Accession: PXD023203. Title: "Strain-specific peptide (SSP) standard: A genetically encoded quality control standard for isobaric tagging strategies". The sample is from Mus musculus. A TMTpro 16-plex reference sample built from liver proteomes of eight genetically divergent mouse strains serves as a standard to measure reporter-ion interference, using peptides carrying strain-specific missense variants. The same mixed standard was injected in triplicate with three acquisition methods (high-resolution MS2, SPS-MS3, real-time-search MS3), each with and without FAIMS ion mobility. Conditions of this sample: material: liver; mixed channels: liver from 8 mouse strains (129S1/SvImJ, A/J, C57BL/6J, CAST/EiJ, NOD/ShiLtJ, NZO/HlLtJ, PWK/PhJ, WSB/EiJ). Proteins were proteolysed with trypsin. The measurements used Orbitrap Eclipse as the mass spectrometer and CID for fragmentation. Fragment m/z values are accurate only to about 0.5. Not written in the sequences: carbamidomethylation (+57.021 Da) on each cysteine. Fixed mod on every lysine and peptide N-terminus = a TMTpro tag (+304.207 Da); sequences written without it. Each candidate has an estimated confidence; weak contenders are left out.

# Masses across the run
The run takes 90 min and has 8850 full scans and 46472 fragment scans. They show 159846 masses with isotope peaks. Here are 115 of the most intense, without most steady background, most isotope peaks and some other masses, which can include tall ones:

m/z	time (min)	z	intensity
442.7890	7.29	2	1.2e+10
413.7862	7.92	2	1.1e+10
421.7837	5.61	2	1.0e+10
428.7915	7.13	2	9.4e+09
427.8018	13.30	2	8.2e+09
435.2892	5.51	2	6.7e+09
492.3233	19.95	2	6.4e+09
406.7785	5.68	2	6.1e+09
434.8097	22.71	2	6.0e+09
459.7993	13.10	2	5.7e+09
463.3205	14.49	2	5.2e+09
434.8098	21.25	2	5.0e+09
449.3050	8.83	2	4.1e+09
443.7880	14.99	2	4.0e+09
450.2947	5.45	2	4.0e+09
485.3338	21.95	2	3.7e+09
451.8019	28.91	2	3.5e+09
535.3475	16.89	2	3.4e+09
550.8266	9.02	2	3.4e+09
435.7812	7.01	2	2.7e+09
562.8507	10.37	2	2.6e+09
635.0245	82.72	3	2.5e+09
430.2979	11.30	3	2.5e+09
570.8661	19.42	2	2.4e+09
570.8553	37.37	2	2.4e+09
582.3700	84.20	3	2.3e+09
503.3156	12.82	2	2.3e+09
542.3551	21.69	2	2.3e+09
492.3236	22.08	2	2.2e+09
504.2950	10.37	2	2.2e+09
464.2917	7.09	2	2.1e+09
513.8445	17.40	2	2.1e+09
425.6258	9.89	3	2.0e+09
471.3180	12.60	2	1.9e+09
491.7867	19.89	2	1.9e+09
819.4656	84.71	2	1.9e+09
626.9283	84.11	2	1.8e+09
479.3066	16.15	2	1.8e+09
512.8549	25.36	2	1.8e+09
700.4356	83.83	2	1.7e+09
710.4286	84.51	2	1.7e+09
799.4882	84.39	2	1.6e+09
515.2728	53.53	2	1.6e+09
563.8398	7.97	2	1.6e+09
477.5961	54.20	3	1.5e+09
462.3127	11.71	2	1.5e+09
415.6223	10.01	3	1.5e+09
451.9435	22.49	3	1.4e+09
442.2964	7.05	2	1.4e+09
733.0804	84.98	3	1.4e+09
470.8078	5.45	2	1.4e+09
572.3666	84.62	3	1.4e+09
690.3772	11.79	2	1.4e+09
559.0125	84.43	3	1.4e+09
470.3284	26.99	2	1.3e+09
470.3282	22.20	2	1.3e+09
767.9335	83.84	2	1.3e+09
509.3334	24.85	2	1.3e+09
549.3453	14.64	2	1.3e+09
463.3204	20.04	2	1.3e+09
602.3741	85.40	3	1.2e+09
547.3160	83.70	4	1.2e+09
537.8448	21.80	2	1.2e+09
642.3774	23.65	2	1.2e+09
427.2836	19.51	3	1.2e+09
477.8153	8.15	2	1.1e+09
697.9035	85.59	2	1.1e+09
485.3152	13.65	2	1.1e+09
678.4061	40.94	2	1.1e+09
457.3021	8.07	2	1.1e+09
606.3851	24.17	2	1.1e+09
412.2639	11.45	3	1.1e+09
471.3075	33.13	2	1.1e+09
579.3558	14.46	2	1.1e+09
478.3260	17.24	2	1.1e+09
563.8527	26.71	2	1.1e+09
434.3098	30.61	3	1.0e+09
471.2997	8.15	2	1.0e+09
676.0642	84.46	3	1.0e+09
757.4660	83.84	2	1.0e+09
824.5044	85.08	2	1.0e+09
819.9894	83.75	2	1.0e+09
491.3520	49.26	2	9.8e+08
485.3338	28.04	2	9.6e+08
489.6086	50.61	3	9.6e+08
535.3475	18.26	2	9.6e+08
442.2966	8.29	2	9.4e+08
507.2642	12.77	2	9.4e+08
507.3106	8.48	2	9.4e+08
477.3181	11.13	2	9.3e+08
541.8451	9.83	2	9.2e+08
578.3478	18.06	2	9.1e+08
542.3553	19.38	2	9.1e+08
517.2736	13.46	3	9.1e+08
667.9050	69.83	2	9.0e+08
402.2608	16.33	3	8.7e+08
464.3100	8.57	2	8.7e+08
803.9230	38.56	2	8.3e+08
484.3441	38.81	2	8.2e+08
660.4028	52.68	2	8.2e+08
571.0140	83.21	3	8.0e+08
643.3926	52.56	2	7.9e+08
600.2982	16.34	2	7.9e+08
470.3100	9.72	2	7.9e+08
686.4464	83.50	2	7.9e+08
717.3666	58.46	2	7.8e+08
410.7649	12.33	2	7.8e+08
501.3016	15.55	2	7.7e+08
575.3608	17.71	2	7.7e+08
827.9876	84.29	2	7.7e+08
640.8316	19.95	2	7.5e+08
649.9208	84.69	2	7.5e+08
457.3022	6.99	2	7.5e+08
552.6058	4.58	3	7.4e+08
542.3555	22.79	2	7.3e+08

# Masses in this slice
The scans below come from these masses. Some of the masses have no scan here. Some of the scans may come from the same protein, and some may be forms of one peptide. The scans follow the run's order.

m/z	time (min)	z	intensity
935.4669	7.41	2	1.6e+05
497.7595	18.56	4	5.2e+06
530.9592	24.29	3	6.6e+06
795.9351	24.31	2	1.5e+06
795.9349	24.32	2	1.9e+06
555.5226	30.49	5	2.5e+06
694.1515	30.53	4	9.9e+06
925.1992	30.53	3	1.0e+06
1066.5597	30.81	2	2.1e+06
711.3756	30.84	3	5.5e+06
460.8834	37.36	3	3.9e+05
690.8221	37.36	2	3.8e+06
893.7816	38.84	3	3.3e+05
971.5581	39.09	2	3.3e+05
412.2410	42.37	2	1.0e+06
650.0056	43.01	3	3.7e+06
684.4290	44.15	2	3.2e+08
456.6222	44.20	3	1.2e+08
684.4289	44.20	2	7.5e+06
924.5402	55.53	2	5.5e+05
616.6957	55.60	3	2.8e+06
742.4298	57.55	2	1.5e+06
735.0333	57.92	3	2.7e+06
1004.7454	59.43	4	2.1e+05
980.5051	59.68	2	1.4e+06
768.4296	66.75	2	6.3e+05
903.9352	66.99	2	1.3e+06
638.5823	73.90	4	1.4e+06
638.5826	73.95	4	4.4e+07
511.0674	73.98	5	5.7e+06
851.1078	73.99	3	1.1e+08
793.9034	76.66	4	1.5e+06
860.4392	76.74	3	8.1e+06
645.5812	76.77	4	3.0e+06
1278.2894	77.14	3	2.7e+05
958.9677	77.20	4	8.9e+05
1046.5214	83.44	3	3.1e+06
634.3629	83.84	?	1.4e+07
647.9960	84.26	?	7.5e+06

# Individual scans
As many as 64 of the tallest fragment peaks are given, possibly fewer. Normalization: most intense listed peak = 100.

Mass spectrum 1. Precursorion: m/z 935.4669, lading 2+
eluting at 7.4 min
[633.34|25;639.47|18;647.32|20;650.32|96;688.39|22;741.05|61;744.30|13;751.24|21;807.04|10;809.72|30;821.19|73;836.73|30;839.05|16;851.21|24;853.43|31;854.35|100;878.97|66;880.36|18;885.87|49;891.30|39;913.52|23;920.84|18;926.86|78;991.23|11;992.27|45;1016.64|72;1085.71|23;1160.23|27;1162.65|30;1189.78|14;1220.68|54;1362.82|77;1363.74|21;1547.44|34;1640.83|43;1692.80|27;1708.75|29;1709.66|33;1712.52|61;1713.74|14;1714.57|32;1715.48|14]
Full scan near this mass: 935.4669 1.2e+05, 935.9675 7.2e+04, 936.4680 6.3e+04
Annotated peaks: y5 at 854.35, y6 at 991.23, y8 at 1220.68, b3 at 650.32, b4 at 751.24, b6 at 1016.64, b9 at 1362.82, b3-NH3 at 633.34, precursor-H2O 2+ at 926.86, b9 iso1 at 1363.74
Candidate: TEDTQHCGEGK
Estimated probability: 0.95

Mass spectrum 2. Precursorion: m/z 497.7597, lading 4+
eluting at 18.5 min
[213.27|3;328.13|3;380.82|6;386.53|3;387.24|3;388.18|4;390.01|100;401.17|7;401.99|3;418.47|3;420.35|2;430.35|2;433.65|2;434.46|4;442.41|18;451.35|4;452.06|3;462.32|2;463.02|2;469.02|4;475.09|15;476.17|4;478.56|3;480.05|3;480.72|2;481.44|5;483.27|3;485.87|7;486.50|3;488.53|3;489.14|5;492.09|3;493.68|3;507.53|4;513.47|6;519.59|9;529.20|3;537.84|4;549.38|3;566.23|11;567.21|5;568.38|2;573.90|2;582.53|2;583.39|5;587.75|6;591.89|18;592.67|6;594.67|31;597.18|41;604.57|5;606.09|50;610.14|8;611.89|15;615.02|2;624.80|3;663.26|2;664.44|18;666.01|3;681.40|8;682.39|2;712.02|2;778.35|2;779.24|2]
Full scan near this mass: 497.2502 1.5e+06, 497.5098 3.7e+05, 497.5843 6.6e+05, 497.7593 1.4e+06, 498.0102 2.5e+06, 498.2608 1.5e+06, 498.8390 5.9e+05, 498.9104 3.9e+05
Annotated peaks: y1 at 451.35, y3 at 681.40, y4 2+ at 390.01, y8 2+ at 594.67, y9 3+ at 442.41, b3 at 664.44, b8 2+ at 606.09, y2 or y7 2+ at 566.23, b8-H2O 2+ or b8-NH3 2+ at 597.18, y3 iso1 at 682.39
Candidate: LMDHGQSHPDDK
Estimated probability: 0.99

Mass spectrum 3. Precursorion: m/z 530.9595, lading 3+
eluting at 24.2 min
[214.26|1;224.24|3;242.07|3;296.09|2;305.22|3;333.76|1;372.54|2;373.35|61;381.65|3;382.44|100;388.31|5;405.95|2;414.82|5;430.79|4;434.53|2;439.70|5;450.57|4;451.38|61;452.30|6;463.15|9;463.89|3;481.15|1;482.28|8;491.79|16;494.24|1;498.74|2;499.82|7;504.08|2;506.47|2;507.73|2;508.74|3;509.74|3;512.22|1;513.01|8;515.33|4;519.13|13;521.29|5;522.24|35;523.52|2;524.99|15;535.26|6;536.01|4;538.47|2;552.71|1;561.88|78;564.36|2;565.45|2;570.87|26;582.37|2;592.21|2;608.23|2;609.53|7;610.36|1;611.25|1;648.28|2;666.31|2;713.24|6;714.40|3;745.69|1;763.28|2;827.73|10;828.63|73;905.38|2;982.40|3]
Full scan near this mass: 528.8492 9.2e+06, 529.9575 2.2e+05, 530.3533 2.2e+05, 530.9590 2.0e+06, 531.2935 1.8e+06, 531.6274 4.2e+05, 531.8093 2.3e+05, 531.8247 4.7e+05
Annotated peaks: y1 at 451.38, y2 at 522.24, y3 at 609.53, y3 2+ at 305.22, y4 at 666.31, y5 2+ at 382.44, y6 2+ at 439.70, y7 2+ at 521.29, b4 at 713.24, b5 at 828.63, b5 2+ at 414.82, b7 at 982.40, b7 2+ at 491.79, b8 2+ at 535.26, b9 2+ at 570.87, y5-H2O 2+ at 373.35, b9-H2O 2+ at 561.88, b2 or b6 2+ at 463.15, precursor-H2O 3+ at 524.99, y1 iso1 at 452.30, y3 iso1 at 610.36, b4 iso1 at 714.40
Candidate: SASYDPGSAK
Estimated probability: 0.99

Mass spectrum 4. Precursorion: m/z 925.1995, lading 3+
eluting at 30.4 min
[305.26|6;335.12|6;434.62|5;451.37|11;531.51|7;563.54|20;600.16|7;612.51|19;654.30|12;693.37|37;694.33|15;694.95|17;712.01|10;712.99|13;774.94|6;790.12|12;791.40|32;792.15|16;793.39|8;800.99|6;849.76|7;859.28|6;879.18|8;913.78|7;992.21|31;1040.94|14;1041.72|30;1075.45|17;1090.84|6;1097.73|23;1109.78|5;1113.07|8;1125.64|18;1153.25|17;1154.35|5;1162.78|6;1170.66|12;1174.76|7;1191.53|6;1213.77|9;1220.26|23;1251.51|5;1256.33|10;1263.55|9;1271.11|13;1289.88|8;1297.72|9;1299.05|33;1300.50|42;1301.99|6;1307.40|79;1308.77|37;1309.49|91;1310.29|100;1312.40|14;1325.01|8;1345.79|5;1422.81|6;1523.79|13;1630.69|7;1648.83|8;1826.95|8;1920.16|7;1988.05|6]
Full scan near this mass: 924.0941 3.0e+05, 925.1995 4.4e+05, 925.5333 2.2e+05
Annotated peaks: y1 at 451.37, y4 at 791.40, y9 at 1648.83, y13 2+ at 1170.66, b4 at 693.37, b5 at 1125.64, b5 2+ at 563.54, b10 2+ at 992.21, b12 2+ at 1097.73, b13-H2O 2+ at 1153.25, y7 2+ or b8 2+ at 712.01, b11 2+ or y10 2+ at 1040.94
Candidate: ESGDKPEAQKPNEK
Estimated probability: 0.99

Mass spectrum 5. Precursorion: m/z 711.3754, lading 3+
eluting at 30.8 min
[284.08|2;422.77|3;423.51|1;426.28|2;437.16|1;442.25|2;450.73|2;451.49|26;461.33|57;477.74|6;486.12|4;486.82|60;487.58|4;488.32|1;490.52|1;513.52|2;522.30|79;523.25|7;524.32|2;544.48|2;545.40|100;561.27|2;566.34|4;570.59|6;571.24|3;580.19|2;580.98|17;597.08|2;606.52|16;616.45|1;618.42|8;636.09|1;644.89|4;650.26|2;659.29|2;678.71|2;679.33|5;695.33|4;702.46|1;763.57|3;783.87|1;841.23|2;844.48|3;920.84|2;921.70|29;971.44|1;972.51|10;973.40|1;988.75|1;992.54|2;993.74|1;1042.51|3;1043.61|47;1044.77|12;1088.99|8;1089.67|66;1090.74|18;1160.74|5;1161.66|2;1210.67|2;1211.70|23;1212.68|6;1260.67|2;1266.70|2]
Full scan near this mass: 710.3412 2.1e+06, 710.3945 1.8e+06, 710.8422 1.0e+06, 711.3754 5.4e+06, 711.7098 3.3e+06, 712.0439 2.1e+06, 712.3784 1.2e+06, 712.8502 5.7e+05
Annotated peaks: y1 at 451.49, y2 at 566.34, y3 at 695.33, y5 at 921.70, y5 2+ at 461.33, y7 at 1089.67, y7 2+ at 545.40, y8 at 1160.74, y8 2+ at 580.98, y10 2+ at 644.89, b3 at 561.27, b4 at 618.42, b6 at 844.48, b8 at 972.51, b8 2+ at 486.82, b9 at 1043.61, b9 2+ at 522.30, b11 at 1211.70, b11 2+ at 606.52, b3-NH3 at 544.48, b9-H2O 2+ at 513.52, b8 iso1 at 973.40, b9 iso1 at 1044.77, y7 iso1 at 1090.74, y8 iso1 at 1161.66, b11 iso1 at 1212.68
Candidate: GQAGPEGAAPAPEEDK
Estimated probability: 0.99

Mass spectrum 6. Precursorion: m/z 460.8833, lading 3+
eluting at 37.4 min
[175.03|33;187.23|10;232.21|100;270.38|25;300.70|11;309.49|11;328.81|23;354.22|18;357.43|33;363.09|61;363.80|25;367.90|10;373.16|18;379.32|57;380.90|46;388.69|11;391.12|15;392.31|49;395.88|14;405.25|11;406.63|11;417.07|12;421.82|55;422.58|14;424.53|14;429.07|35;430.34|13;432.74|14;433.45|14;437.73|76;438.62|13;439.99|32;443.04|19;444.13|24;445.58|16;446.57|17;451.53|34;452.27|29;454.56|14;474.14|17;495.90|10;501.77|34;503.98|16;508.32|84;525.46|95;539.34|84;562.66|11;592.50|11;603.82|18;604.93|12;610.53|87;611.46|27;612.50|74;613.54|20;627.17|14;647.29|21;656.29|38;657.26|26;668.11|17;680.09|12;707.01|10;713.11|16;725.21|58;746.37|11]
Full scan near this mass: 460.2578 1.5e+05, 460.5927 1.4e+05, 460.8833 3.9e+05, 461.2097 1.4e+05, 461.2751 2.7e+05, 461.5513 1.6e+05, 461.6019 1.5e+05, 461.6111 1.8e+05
Annotated peaks: y1 at 175.03, y3 at 379.32, y4 at 539.34, y4 2+ at 270.38, y6 at 725.21, y6 2+ at 363.09, y7 2+ at 429.07, b2 at 525.46, b3 at 656.29, b4 2+ at 357.43, b5 2+ at 421.82, b6 2+ at 501.77, b8 2+ at 603.82
Candidate: GYMGECGFR
Estimated probability: 0.99

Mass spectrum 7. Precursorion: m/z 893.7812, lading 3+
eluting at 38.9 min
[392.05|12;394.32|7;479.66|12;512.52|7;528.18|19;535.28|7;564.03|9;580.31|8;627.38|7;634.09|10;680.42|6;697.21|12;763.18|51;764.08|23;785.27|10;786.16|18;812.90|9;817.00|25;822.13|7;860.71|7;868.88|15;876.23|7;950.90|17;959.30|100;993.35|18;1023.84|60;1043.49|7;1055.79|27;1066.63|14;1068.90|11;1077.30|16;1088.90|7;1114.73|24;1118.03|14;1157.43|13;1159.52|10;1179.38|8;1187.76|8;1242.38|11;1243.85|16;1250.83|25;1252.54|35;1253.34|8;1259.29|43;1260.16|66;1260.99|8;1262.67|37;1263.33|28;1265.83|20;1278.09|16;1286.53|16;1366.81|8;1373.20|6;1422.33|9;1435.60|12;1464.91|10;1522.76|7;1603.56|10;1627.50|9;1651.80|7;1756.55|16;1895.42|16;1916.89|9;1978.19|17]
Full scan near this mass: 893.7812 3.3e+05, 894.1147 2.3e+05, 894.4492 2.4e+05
Annotated peaks: no assignments
Candidate: not identified

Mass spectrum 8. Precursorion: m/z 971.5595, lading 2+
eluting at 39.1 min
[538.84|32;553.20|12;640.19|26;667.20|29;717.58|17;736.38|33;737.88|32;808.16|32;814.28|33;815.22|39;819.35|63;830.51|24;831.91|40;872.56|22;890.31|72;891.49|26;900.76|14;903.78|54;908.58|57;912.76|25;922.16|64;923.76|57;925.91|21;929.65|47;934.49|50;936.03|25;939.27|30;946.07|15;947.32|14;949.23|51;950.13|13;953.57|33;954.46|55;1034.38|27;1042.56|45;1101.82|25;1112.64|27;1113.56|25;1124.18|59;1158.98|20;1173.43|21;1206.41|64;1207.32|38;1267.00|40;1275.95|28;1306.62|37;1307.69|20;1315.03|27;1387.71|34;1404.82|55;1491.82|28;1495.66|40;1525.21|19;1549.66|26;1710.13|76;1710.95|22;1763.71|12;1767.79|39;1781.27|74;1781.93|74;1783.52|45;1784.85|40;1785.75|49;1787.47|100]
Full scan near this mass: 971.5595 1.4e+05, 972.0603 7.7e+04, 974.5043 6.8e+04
Annotated peaks: y3 at 667.20, y4 at 830.51, y6 at 1042.56, b2 at 900.76, b4 at 1112.64, b5 at 1275.95, b6 at 1404.82, b7 at 1491.82, a2 at 872.56
Candidate: KYPDYESK
Estimated probability: 0.75

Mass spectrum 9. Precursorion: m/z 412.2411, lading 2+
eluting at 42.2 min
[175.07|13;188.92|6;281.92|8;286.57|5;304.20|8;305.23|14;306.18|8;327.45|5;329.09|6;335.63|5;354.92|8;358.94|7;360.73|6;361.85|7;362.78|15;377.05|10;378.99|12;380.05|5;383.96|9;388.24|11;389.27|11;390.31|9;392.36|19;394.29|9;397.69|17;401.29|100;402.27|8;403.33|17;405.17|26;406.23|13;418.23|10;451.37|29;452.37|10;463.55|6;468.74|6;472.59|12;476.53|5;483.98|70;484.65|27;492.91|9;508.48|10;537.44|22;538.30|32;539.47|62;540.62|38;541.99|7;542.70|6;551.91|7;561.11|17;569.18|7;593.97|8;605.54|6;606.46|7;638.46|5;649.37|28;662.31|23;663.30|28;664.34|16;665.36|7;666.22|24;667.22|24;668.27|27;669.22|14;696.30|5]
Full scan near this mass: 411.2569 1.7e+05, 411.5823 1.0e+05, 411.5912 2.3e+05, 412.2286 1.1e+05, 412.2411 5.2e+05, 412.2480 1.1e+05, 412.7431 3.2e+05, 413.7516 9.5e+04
Annotated peaks: no assignments
Candidate: no reliable match

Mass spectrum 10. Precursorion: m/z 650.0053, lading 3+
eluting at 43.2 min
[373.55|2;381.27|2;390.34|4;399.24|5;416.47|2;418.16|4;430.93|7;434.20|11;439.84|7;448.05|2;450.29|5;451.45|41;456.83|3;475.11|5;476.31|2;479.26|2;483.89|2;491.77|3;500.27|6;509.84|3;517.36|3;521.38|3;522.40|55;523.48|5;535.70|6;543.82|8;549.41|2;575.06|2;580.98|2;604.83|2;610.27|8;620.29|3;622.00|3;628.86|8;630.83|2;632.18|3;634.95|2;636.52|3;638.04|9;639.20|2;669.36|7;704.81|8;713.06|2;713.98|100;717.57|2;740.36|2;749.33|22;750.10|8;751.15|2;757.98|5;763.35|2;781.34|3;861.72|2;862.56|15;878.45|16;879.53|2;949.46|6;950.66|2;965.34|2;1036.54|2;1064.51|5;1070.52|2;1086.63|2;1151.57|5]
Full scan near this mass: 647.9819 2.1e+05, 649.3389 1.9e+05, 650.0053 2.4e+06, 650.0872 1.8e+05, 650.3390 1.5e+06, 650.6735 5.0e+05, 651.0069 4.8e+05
Annotated peaks: y1 at 451.45, y2 at 522.40, y3 at 669.36, y6 2+ at 500.27, y7 at 1086.63, y7 2+ at 543.82, y11 2+ at 757.98, b1 at 434.20, b4 at 763.35, b5 at 862.56, b6 at 949.46, b7 at 1036.54, b8 at 1151.57, b10 2+ at 713.98, b10-H2O 2+ at 704.81, y2 iso1 at 523.48, b6 iso1 at 950.66
Candidate: EPMTVSSDQM(+15.99)AK
Estimated probability: 0.99

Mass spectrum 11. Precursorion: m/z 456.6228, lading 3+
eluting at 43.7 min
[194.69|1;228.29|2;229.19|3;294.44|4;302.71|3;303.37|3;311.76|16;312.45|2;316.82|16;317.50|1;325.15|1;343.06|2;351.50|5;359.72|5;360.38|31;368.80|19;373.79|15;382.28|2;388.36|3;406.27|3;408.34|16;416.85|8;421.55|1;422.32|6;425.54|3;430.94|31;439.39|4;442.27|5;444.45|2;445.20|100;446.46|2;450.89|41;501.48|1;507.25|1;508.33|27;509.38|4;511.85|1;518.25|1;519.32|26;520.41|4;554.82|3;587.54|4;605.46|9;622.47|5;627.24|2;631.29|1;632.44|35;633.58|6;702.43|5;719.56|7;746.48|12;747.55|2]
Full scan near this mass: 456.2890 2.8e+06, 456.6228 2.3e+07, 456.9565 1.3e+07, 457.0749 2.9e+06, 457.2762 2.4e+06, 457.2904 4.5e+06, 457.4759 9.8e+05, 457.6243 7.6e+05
Annotated peaks: y2 at 508.33, y3 at 622.47, y3 2+ at 311.76, y4 2+ at 368.80, b1 at 406.27, b2 at 519.32, b3 at 632.44, b3 2+ at 316.82, b4 at 746.48, b4 2+ at 373.79, b5 2+ at 430.94, precursor-H2O 3+ at 450.89, y2 iso1 at 509.38, b2 iso1 at 520.41, b3 iso1 at 633.58, b4 iso1 at 747.55
Candidate: TILNNGK
Estimated probability: 0.99

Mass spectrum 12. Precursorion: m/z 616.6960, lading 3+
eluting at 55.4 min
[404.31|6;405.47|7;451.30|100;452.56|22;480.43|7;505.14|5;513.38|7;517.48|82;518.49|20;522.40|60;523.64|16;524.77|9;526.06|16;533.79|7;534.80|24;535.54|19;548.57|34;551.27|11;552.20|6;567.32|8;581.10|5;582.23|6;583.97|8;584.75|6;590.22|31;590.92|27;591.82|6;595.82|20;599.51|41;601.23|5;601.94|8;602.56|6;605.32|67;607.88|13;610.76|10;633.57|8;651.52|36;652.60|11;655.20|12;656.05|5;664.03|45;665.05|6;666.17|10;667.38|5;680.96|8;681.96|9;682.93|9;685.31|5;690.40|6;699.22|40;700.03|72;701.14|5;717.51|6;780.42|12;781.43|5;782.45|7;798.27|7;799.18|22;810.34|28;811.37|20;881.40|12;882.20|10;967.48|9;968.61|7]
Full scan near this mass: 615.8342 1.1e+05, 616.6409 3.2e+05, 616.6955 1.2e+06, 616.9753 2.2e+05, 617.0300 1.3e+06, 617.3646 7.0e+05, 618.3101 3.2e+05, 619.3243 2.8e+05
Annotated peaks: y1 at 451.30, y2 at 522.40, y3 at 651.52, y4 at 780.42, y5 at 881.40, y7 2+ at 533.79, b1 at 404.31, b2 at 517.48, b5 at 782.45, b7 at 967.48, b8 2+ at 534.80, b9 2+ at 599.51, b10 2+ at 664.03, b11 2+ at 699.22, b8-H2O 2+ at 526.06, precursor-H2O 3+ at 610.76, b2 iso1 at 518.49, y3 iso1 at 652.60, y4 iso1 at 781.43, b7 iso1 at 968.61
Candidate: VIPPAGQTEEAK
Estimated probability: 0.99

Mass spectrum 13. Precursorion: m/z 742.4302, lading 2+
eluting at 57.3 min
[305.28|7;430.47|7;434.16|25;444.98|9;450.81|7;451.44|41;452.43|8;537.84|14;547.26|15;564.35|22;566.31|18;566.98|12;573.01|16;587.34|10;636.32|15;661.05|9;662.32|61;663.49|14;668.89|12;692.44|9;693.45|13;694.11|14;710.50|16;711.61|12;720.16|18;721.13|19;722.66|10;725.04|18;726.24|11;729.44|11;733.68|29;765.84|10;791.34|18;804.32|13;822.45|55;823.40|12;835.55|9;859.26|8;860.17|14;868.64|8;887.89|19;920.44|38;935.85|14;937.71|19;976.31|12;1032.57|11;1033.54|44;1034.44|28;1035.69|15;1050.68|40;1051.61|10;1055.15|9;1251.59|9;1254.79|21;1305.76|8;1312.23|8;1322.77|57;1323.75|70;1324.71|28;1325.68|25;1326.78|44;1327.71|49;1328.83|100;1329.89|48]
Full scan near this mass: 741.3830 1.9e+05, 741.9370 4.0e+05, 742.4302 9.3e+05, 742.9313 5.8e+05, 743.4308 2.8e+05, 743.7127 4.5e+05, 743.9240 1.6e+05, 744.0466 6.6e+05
Annotated peaks: y1 at 451.44, y2 at 564.35, y3 at 693.45, y4 at 822.45, y6 at 1050.68, b1 at 434.16, b2 at 547.26, b3 at 662.32, b4 at 791.34, b5 at 920.44, b6 at 1033.54, y6-H2O at 1032.57, precursor-H2O 2+ at 733.68, y1 iso1 at 452.43, b3 iso1 at 663.49, y4 iso1 at 823.40, b6 iso1 at 1034.44, y6 iso1 at 1051.61
Candidate: ELDEEIK
Estimated probability: 0.50
Could also be: EIDEELK - 0.50

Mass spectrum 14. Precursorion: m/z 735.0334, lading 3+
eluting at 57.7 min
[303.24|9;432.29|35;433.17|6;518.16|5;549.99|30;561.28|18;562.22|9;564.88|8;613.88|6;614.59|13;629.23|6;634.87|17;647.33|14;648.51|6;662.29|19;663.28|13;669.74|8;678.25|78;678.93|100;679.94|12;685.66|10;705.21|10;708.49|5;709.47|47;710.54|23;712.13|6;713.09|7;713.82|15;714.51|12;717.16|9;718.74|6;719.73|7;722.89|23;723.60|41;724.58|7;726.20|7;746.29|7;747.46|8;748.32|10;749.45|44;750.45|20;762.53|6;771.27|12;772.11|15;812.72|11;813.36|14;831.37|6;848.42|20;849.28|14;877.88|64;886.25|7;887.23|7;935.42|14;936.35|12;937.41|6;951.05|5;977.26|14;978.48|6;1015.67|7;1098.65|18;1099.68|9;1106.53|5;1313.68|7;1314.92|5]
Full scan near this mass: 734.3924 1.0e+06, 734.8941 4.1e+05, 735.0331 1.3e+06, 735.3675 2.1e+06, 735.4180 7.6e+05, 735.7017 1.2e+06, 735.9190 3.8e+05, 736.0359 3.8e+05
Annotated peaks: y2 at 303.24, y3 at 432.29, y4 at 561.28, y5 at 662.29, y6 at 749.45, y7 at 848.42, y10 2+ at 634.87, y12 2+ at 748.32, b3 at 709.47, b5 at 935.42, b6 at 1098.65, b6 2+ at 549.99, b7 2+ at 613.88, b8 2+ at 678.25, b10 2+ at 771.27, b13 2+ at 951.05, y7-NH3 at 831.37, b10-H2O 2+ at 762.53, y3 iso1 at 433.17, y4 iso1 at 562.22, b3 iso1 at 710.54, y6 iso1 at 750.45, y7 iso1 at 849.28, b6 iso1 at 1099.68
Candidate: LYQPEYQEVSTEEQR
Estimated probability: 0.99

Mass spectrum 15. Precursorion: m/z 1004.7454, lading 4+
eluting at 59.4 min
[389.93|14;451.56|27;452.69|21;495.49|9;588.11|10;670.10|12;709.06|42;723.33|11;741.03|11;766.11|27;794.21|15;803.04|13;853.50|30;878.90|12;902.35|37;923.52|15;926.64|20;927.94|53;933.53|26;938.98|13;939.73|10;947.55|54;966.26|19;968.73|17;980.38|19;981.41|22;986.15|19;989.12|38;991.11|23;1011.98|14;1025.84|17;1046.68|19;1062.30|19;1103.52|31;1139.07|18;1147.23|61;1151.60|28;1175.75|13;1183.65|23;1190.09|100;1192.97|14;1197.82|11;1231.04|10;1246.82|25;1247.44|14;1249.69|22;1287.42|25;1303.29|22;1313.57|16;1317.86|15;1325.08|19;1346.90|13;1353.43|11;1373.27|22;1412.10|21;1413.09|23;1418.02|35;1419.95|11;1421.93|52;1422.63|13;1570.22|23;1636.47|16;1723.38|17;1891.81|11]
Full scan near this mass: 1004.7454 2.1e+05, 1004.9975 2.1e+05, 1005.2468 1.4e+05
Annotated peaks: y1 at 451.56, y8 at 1175.75, y10 at 1419.95, y11 2+ at 926.64, y14 3+ at 709.06, y16 2+ at 1147.23, y20 3+ at 923.52, y21 3+ at 966.26, b9 at 1249.69, b15 at 1891.81, b24 2+ at 1570.22, b8-NH3 at 1103.52
Candidate: EN(+0.98)GTDAVQEEEESPAEGSKDEPAEQGELK
Estimated probability: 0.40
Could also be: ENGTDAVQ(+0.98)EEEESPAEGSKDEPAEQGELK - 0.10

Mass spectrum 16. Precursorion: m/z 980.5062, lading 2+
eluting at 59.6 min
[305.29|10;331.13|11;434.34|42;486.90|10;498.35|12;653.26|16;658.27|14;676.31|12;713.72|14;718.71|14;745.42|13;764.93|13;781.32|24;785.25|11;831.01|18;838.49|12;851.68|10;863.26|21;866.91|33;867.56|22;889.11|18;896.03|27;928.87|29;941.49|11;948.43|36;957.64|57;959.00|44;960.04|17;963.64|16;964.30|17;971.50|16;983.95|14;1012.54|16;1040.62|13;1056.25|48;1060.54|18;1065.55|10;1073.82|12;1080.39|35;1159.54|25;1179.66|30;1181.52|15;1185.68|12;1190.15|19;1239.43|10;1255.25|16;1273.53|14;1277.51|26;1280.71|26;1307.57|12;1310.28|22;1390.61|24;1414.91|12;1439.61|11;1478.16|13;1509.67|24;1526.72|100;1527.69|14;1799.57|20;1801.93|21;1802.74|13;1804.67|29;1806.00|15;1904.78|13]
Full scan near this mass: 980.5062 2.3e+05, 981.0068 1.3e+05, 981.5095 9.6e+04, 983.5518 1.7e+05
Annotated peaks: y3 at 653.26, y4 at 781.32, y11 at 1526.72, b1 at 434.34, b8 at 1179.66, b9 at 1307.57, b11 at 1509.67, y9-H2O at 1280.71, b4-H2O at 745.42, precursor-H2O 2+ at 971.50, y11 iso1 at 1527.69
Candidate: EPMTVS(+27.99)SDQMAK
Estimated probability: 0.75
Could also be: EPMTVSS(+27.99)DQMAK - 0.10

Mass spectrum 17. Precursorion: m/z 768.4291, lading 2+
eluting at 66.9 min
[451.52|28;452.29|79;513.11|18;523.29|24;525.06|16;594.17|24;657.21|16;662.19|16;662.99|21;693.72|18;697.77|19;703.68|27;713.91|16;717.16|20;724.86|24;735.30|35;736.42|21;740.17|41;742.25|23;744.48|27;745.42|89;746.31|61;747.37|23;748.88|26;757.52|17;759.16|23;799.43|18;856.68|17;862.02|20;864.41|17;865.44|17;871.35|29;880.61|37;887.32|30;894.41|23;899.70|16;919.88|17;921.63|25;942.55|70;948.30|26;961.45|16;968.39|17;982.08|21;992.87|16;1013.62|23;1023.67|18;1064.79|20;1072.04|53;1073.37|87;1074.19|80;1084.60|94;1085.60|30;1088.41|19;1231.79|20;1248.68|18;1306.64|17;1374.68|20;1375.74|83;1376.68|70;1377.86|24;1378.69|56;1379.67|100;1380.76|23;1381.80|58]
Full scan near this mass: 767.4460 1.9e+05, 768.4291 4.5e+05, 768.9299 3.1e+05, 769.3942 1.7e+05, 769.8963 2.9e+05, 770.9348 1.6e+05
Annotated peaks: y5 at 513.11, y9 at 871.35, y10 at 942.55, y11 at 1013.62, y12 at 1084.60, b1 at 452.29, b2 at 523.29, b3 at 594.17, b7 at 894.41, b8 at 1023.67, y12 iso1 at 1085.60
Candidate: FAAATGAT(+27.99)PIAGR
Estimated probability: 0.70
Could also be: FAAAT(+27.99)GATPIAGR - 0.20

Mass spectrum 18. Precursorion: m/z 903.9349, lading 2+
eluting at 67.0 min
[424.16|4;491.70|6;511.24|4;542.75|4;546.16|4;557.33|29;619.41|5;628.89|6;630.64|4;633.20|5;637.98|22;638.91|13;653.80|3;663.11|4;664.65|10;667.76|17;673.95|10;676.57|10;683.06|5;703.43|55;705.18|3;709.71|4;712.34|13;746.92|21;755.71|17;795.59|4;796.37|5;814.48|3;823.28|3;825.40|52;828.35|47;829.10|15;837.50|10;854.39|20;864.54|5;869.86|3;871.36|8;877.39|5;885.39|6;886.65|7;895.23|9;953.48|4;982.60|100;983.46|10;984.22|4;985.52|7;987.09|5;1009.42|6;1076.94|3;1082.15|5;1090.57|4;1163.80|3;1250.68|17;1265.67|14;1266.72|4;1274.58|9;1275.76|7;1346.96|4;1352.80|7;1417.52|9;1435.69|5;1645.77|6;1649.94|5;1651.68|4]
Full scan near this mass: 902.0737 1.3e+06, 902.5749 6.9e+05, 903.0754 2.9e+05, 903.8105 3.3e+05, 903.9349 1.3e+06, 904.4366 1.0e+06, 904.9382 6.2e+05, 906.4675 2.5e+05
Annotated peaks: y7 at 825.40, y8 at 953.48, y11 at 1250.68, b2 at 557.33, b5 at 854.39, b6 at 982.60, b8 at 1265.67, b9 at 1352.80, b10 2+ at 712.34, b10-H2O 2+ at 703.43, b11-H2O 2+ at 746.92, b12-H2O 2+ at 828.35, b12 2+ or b5-NH3 at 837.50, precursor-H2O 2+ at 895.23, b6 iso1 at 983.46, b8 iso1 at 1266.72
Candidate: HDPSLQPWSASYD
Estimated probability: 0.99

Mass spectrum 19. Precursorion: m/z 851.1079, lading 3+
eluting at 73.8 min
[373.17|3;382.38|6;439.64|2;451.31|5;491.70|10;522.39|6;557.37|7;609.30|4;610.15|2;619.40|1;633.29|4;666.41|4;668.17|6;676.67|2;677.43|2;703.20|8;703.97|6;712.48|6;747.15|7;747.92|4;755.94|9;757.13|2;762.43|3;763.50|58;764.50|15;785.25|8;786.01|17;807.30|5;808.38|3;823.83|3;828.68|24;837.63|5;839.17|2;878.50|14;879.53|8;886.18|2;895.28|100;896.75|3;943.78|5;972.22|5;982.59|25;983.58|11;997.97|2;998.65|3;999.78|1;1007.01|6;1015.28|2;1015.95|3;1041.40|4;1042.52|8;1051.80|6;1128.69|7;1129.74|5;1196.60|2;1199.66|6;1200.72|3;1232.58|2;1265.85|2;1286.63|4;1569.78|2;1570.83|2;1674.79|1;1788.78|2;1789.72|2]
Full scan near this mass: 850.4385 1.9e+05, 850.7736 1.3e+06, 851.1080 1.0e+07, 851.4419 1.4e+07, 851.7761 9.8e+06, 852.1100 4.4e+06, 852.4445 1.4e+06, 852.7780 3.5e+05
Against scan 18, the neutral mass is about 744.45 Da heavier. Shared peaks include that scan's b2, b6 and b10 2+. Moved by the same mass: that scan's y7 to 1569.78 (y12 here).
Annotated peaks: y1 at 451.31, y2 at 522.39, y3 at 609.30, y4 at 666.41, y5 at 763.50, y5 2+ at 382.38, y6 at 878.50, y8 at 1128.69, y9 at 1199.66, y10 at 1286.63, y12 at 1569.78, y12 2+ at 785.25, b2 at 557.37, b6 at 982.59, b6 2+ at 491.70, b8 2+ at 633.29, b10 2+ at 712.48, b11 2+ at 755.94, b12 2+ at 837.63, b13 at 1788.78, b13 2+ at 895.28, b14 2+ at 943.78, b15 2+ at 972.22, b12-H2O 2+ at 828.68, y3 iso1 at 610.15, y5 iso1 at 764.50, y6 iso1 at 879.53, b6 iso1 at 983.58, y8 iso1 at 1129.74, y9 iso1 at 1200.72, y12 iso1 at 1570.83, b13 iso1 at 1789.72
Candidate: HDPSLQPWSASYDPGSAK
Estimated probability: 0.99

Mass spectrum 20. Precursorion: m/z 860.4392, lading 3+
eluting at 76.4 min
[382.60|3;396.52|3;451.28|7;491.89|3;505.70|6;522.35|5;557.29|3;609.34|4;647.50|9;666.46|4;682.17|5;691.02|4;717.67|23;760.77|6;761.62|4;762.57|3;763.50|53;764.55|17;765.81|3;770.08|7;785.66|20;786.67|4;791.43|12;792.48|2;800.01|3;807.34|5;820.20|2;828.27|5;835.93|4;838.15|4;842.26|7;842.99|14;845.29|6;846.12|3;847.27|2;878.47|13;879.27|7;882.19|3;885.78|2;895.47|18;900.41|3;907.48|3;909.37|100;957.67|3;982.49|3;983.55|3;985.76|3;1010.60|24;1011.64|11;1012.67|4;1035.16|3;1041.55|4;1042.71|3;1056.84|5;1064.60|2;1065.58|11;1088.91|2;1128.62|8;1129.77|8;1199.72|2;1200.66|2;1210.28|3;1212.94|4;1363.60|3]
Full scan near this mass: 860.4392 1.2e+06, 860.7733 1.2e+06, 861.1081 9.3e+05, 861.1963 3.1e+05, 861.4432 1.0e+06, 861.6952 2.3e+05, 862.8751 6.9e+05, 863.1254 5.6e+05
Against scan 19, this peptide measures about 27.99 Da heavier. Shared peaks include that scan's y2, y3, y4, y5, y6, y8, y9 and y12 2+. Shifted by that mass, divided by the ion's charge: scan 19's b6 to 1010.60, b8 2+ to 647.50, b11 2+ to 770.08, b13 2+ to 909.37, b14 2+ to 957.67.
Annotated peaks: y1 at 451.28, y2 at 522.35, y3 at 609.34, y4 at 666.46, y5 at 763.50, y6 at 878.47, y7 at 1041.55, y8 at 1128.62, y9 at 1199.72, y12 2+ at 785.66, b2 at 557.29, b6 at 1010.60, b8 2+ at 647.50, b9 2+ at 691.02, b11 2+ at 770.08, b13 2+ at 909.37, b14 2+ at 957.67, b10-H2O 2+ at 717.67, y5 iso1 at 764.55, b6 iso1 at 1011.64, y7 iso1 at 1042.71
Candidate: HDPS(+27.99)LQPWSASYDPGSAK
Estimated probability: 0.85

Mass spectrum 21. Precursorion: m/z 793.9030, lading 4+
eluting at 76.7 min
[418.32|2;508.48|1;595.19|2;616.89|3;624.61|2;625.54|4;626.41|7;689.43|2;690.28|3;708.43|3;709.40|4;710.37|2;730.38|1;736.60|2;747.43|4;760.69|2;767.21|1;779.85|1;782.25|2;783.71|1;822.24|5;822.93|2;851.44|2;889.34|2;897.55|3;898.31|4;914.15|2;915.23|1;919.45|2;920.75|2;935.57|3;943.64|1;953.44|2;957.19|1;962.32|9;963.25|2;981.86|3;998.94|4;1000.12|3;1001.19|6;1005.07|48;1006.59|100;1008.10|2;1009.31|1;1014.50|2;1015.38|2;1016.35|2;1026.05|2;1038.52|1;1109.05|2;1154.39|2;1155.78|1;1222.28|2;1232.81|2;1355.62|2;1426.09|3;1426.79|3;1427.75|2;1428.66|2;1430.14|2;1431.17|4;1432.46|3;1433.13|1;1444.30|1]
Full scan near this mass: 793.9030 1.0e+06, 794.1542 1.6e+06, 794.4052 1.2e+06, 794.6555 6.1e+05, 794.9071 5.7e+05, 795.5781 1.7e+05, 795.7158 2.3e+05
Annotated peaks: y4 at 708.43, y18 3+ at 822.24, b3 at 709.40, b12 2+ at 897.55, b13 2+ at 962.32, b3 iso1 at 710.37
Candidate: LYQPEYQEVSTEEQREEISGK plus a sodium ion in place of a proton (+21.982 Da), site not determined
Estimated probability: 0.40

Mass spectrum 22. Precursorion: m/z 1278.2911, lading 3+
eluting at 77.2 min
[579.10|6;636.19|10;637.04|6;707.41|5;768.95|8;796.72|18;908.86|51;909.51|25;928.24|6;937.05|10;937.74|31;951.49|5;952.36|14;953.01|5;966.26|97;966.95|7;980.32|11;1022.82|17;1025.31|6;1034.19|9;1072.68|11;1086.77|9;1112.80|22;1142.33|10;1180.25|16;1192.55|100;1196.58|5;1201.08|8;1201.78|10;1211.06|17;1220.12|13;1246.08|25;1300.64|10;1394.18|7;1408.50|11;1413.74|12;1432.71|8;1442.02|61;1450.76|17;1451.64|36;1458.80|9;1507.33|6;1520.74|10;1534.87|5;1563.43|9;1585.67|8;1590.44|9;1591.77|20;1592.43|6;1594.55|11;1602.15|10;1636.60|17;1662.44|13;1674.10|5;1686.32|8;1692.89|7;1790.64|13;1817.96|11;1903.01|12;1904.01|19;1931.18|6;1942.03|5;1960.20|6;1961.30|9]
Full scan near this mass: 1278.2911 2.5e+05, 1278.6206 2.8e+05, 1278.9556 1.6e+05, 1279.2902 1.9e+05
Annotated peaks: y4 at 707.41, y11 at 1534.87, y12 at 1591.77, y12 2+ at 796.72, y15 2+ at 908.86, y16 2+ at 937.74, y17 at 1931.18, y17 2+ at 966.26, y18 2+ at 1022.82, y21 2+ at 1192.55, y23 2+ at 1300.64, y26 2+ at 1442.02, y29 2+ at 1585.67, b6 at 951.49, b11 at 1450.76, b15 at 1903.01, b16 2+ at 980.32, b16-H2O at 1942.03, b20-H2O 2+ at 1112.80, b29-H2O 2+ at 1590.44, y3 or a3 at 636.19
Candidate: EETGTEPADSEPLELGGPGAGPEQEEQSAGQK
Estimated probability: 0.99

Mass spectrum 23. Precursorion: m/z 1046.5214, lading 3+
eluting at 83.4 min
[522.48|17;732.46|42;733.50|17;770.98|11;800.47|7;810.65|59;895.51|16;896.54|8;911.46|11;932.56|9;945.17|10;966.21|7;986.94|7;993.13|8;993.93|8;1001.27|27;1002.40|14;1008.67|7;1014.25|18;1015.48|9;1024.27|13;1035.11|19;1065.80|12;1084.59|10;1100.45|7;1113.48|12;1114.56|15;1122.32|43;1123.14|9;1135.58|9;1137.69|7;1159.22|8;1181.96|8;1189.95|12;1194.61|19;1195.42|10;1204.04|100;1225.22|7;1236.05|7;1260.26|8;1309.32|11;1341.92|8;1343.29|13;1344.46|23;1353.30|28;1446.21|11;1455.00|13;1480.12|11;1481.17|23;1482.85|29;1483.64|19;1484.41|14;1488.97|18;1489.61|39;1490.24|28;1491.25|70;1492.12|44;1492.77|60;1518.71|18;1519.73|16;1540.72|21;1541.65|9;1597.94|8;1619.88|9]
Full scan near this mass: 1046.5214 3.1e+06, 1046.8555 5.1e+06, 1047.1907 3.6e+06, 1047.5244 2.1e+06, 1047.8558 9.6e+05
Annotated peaks: y2 at 522.48, y4 at 732.46, y5 at 895.51, y6 at 1008.67, y7 at 1137.69, y10 at 1597.94, y13 2+ at 945.17, b5 at 911.46, b7 at 1135.58, b11 at 1540.72, b11 2+ at 770.98, b13 2+ at 932.56, b14 2+ at 1001.27, b15 2+ at 1065.80, b16 2+ at 1122.32, b20 2+ at 1344.46, b17-H2O 2+ at 1194.61, y4 iso1 at 733.50, y5 iso1 at 896.54, b11 iso1 at 1541.65
Candidate: EWGYASHNGPDHWHELYPIAK plus a sodium ion in place of a proton (+21.982 Da), site not determined
Estimated probability: 0.90

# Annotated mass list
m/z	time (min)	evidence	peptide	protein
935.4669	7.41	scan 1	TEDTQHCGEGK	Slc38a3
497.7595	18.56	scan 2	LMDHGQSHPDDK	Apool
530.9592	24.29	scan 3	SASYDPGSAK	Ca3
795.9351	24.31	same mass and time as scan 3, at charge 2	SASYDPGSAK	Ca3
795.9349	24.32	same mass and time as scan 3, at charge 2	SASYDPGSAK	Ca3
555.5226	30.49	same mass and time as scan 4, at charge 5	ESGDKPEAQKPNEK	Hyou1
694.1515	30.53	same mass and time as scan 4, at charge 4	ESGDKPEAQKPNEK	Hyou1
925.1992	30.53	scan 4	ESGDKPEAQKPNEK	Hyou1
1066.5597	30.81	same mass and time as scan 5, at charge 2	GQAGPEGAAPAPEEDK	Hyou1
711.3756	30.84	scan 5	GQAGPEGAAPAPEEDK	Hyou1
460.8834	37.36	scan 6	GYMGECGFR	Gpt
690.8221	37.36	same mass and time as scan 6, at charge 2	GYMGECGFR	Gpt
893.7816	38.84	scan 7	unlabelled	-
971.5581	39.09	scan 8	KYPDYESK (uncertain)	Hyou1, if the peptide is right
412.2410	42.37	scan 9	unlabelled	-
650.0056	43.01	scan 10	EPMTVSSDQM(+15.99)AK	Ca3
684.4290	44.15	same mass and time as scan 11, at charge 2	TILNNGK	Ca3
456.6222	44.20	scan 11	TILNNGK	Ca3
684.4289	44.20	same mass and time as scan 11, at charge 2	TILNNGK	Ca3
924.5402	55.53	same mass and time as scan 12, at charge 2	VIPPAGQTEEAK	Hyou1
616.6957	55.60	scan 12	VIPPAGQTEEAK	Hyou1
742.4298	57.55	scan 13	ELDEEIK (I or L uncertain)	Nmi
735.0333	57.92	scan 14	LYQPEYQEVSTEEQR	Hyou1
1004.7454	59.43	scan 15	EN(+0.98)GTDAVQEEEESPAEGSKDEPAEQGELK (only a guess)	Hyou1, if the peptide is right
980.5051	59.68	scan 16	EPMTVS(+27.99)SDQMAK (site uncertain)	Ca3
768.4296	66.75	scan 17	FAAATGAT(+27.99)PIAGR (site uncertain)	Rpsa
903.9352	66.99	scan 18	HDPSLQPWSASYD	Ca3
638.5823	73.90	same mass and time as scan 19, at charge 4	HDPSLQPWSASYDPGSAK	Ca3
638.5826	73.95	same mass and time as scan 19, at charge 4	HDPSLQPWSASYDPGSAK	Ca3
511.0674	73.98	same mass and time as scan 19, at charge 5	HDPSLQPWSASYDPGSAK	Ca3
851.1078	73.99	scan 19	HDPSLQPWSASYDPGSAK	Ca3
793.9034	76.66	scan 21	LYQPEYQEVSTEEQREEISGK, carrying a sodium ion in place of a proton (+21.982 Da) at an undetermined site (only a guess)	Hyou1, if the peptide is right
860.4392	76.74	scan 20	HDPS(+27.99)LQPWSASYDPGSAK	Ca3
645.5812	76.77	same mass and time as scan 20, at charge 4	HDPS(+27.99)LQPWSASYDPGSAK	Ca3
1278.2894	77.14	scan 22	EETGTEPADSEPLELGGPGAGPEQEEQSAGQK	Hyou1
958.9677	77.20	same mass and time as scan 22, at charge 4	EETGTEPADSEPLELGGPGAGPEQEEQSAGQK	Hyou1
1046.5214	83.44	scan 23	EWGYASHNGPDHWHELYPIAK plus a sodium ion in place of a proton (+21.982 Da), site not determined	Ca3
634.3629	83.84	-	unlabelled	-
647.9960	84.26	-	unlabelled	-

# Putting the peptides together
- Scans 3, 10, 11, 16, 18, 19, 20 and 23: 6 peptides of Carbonic anhydrase 3 (Ca3, P16015). These scans cover residues 4-24, 40-64 and 213-224 of its 260 residues.
- Scans 4, 5, 12, 14 and 22: 5 peptides of Hypoxia up-regulated protein 1 (Hyou1, Q9JKR6). These scans cover residues 656-685, 754-768, 941-952 and 960-991 of its 999 residues. Scans 8, 15 and 21 may belong here too.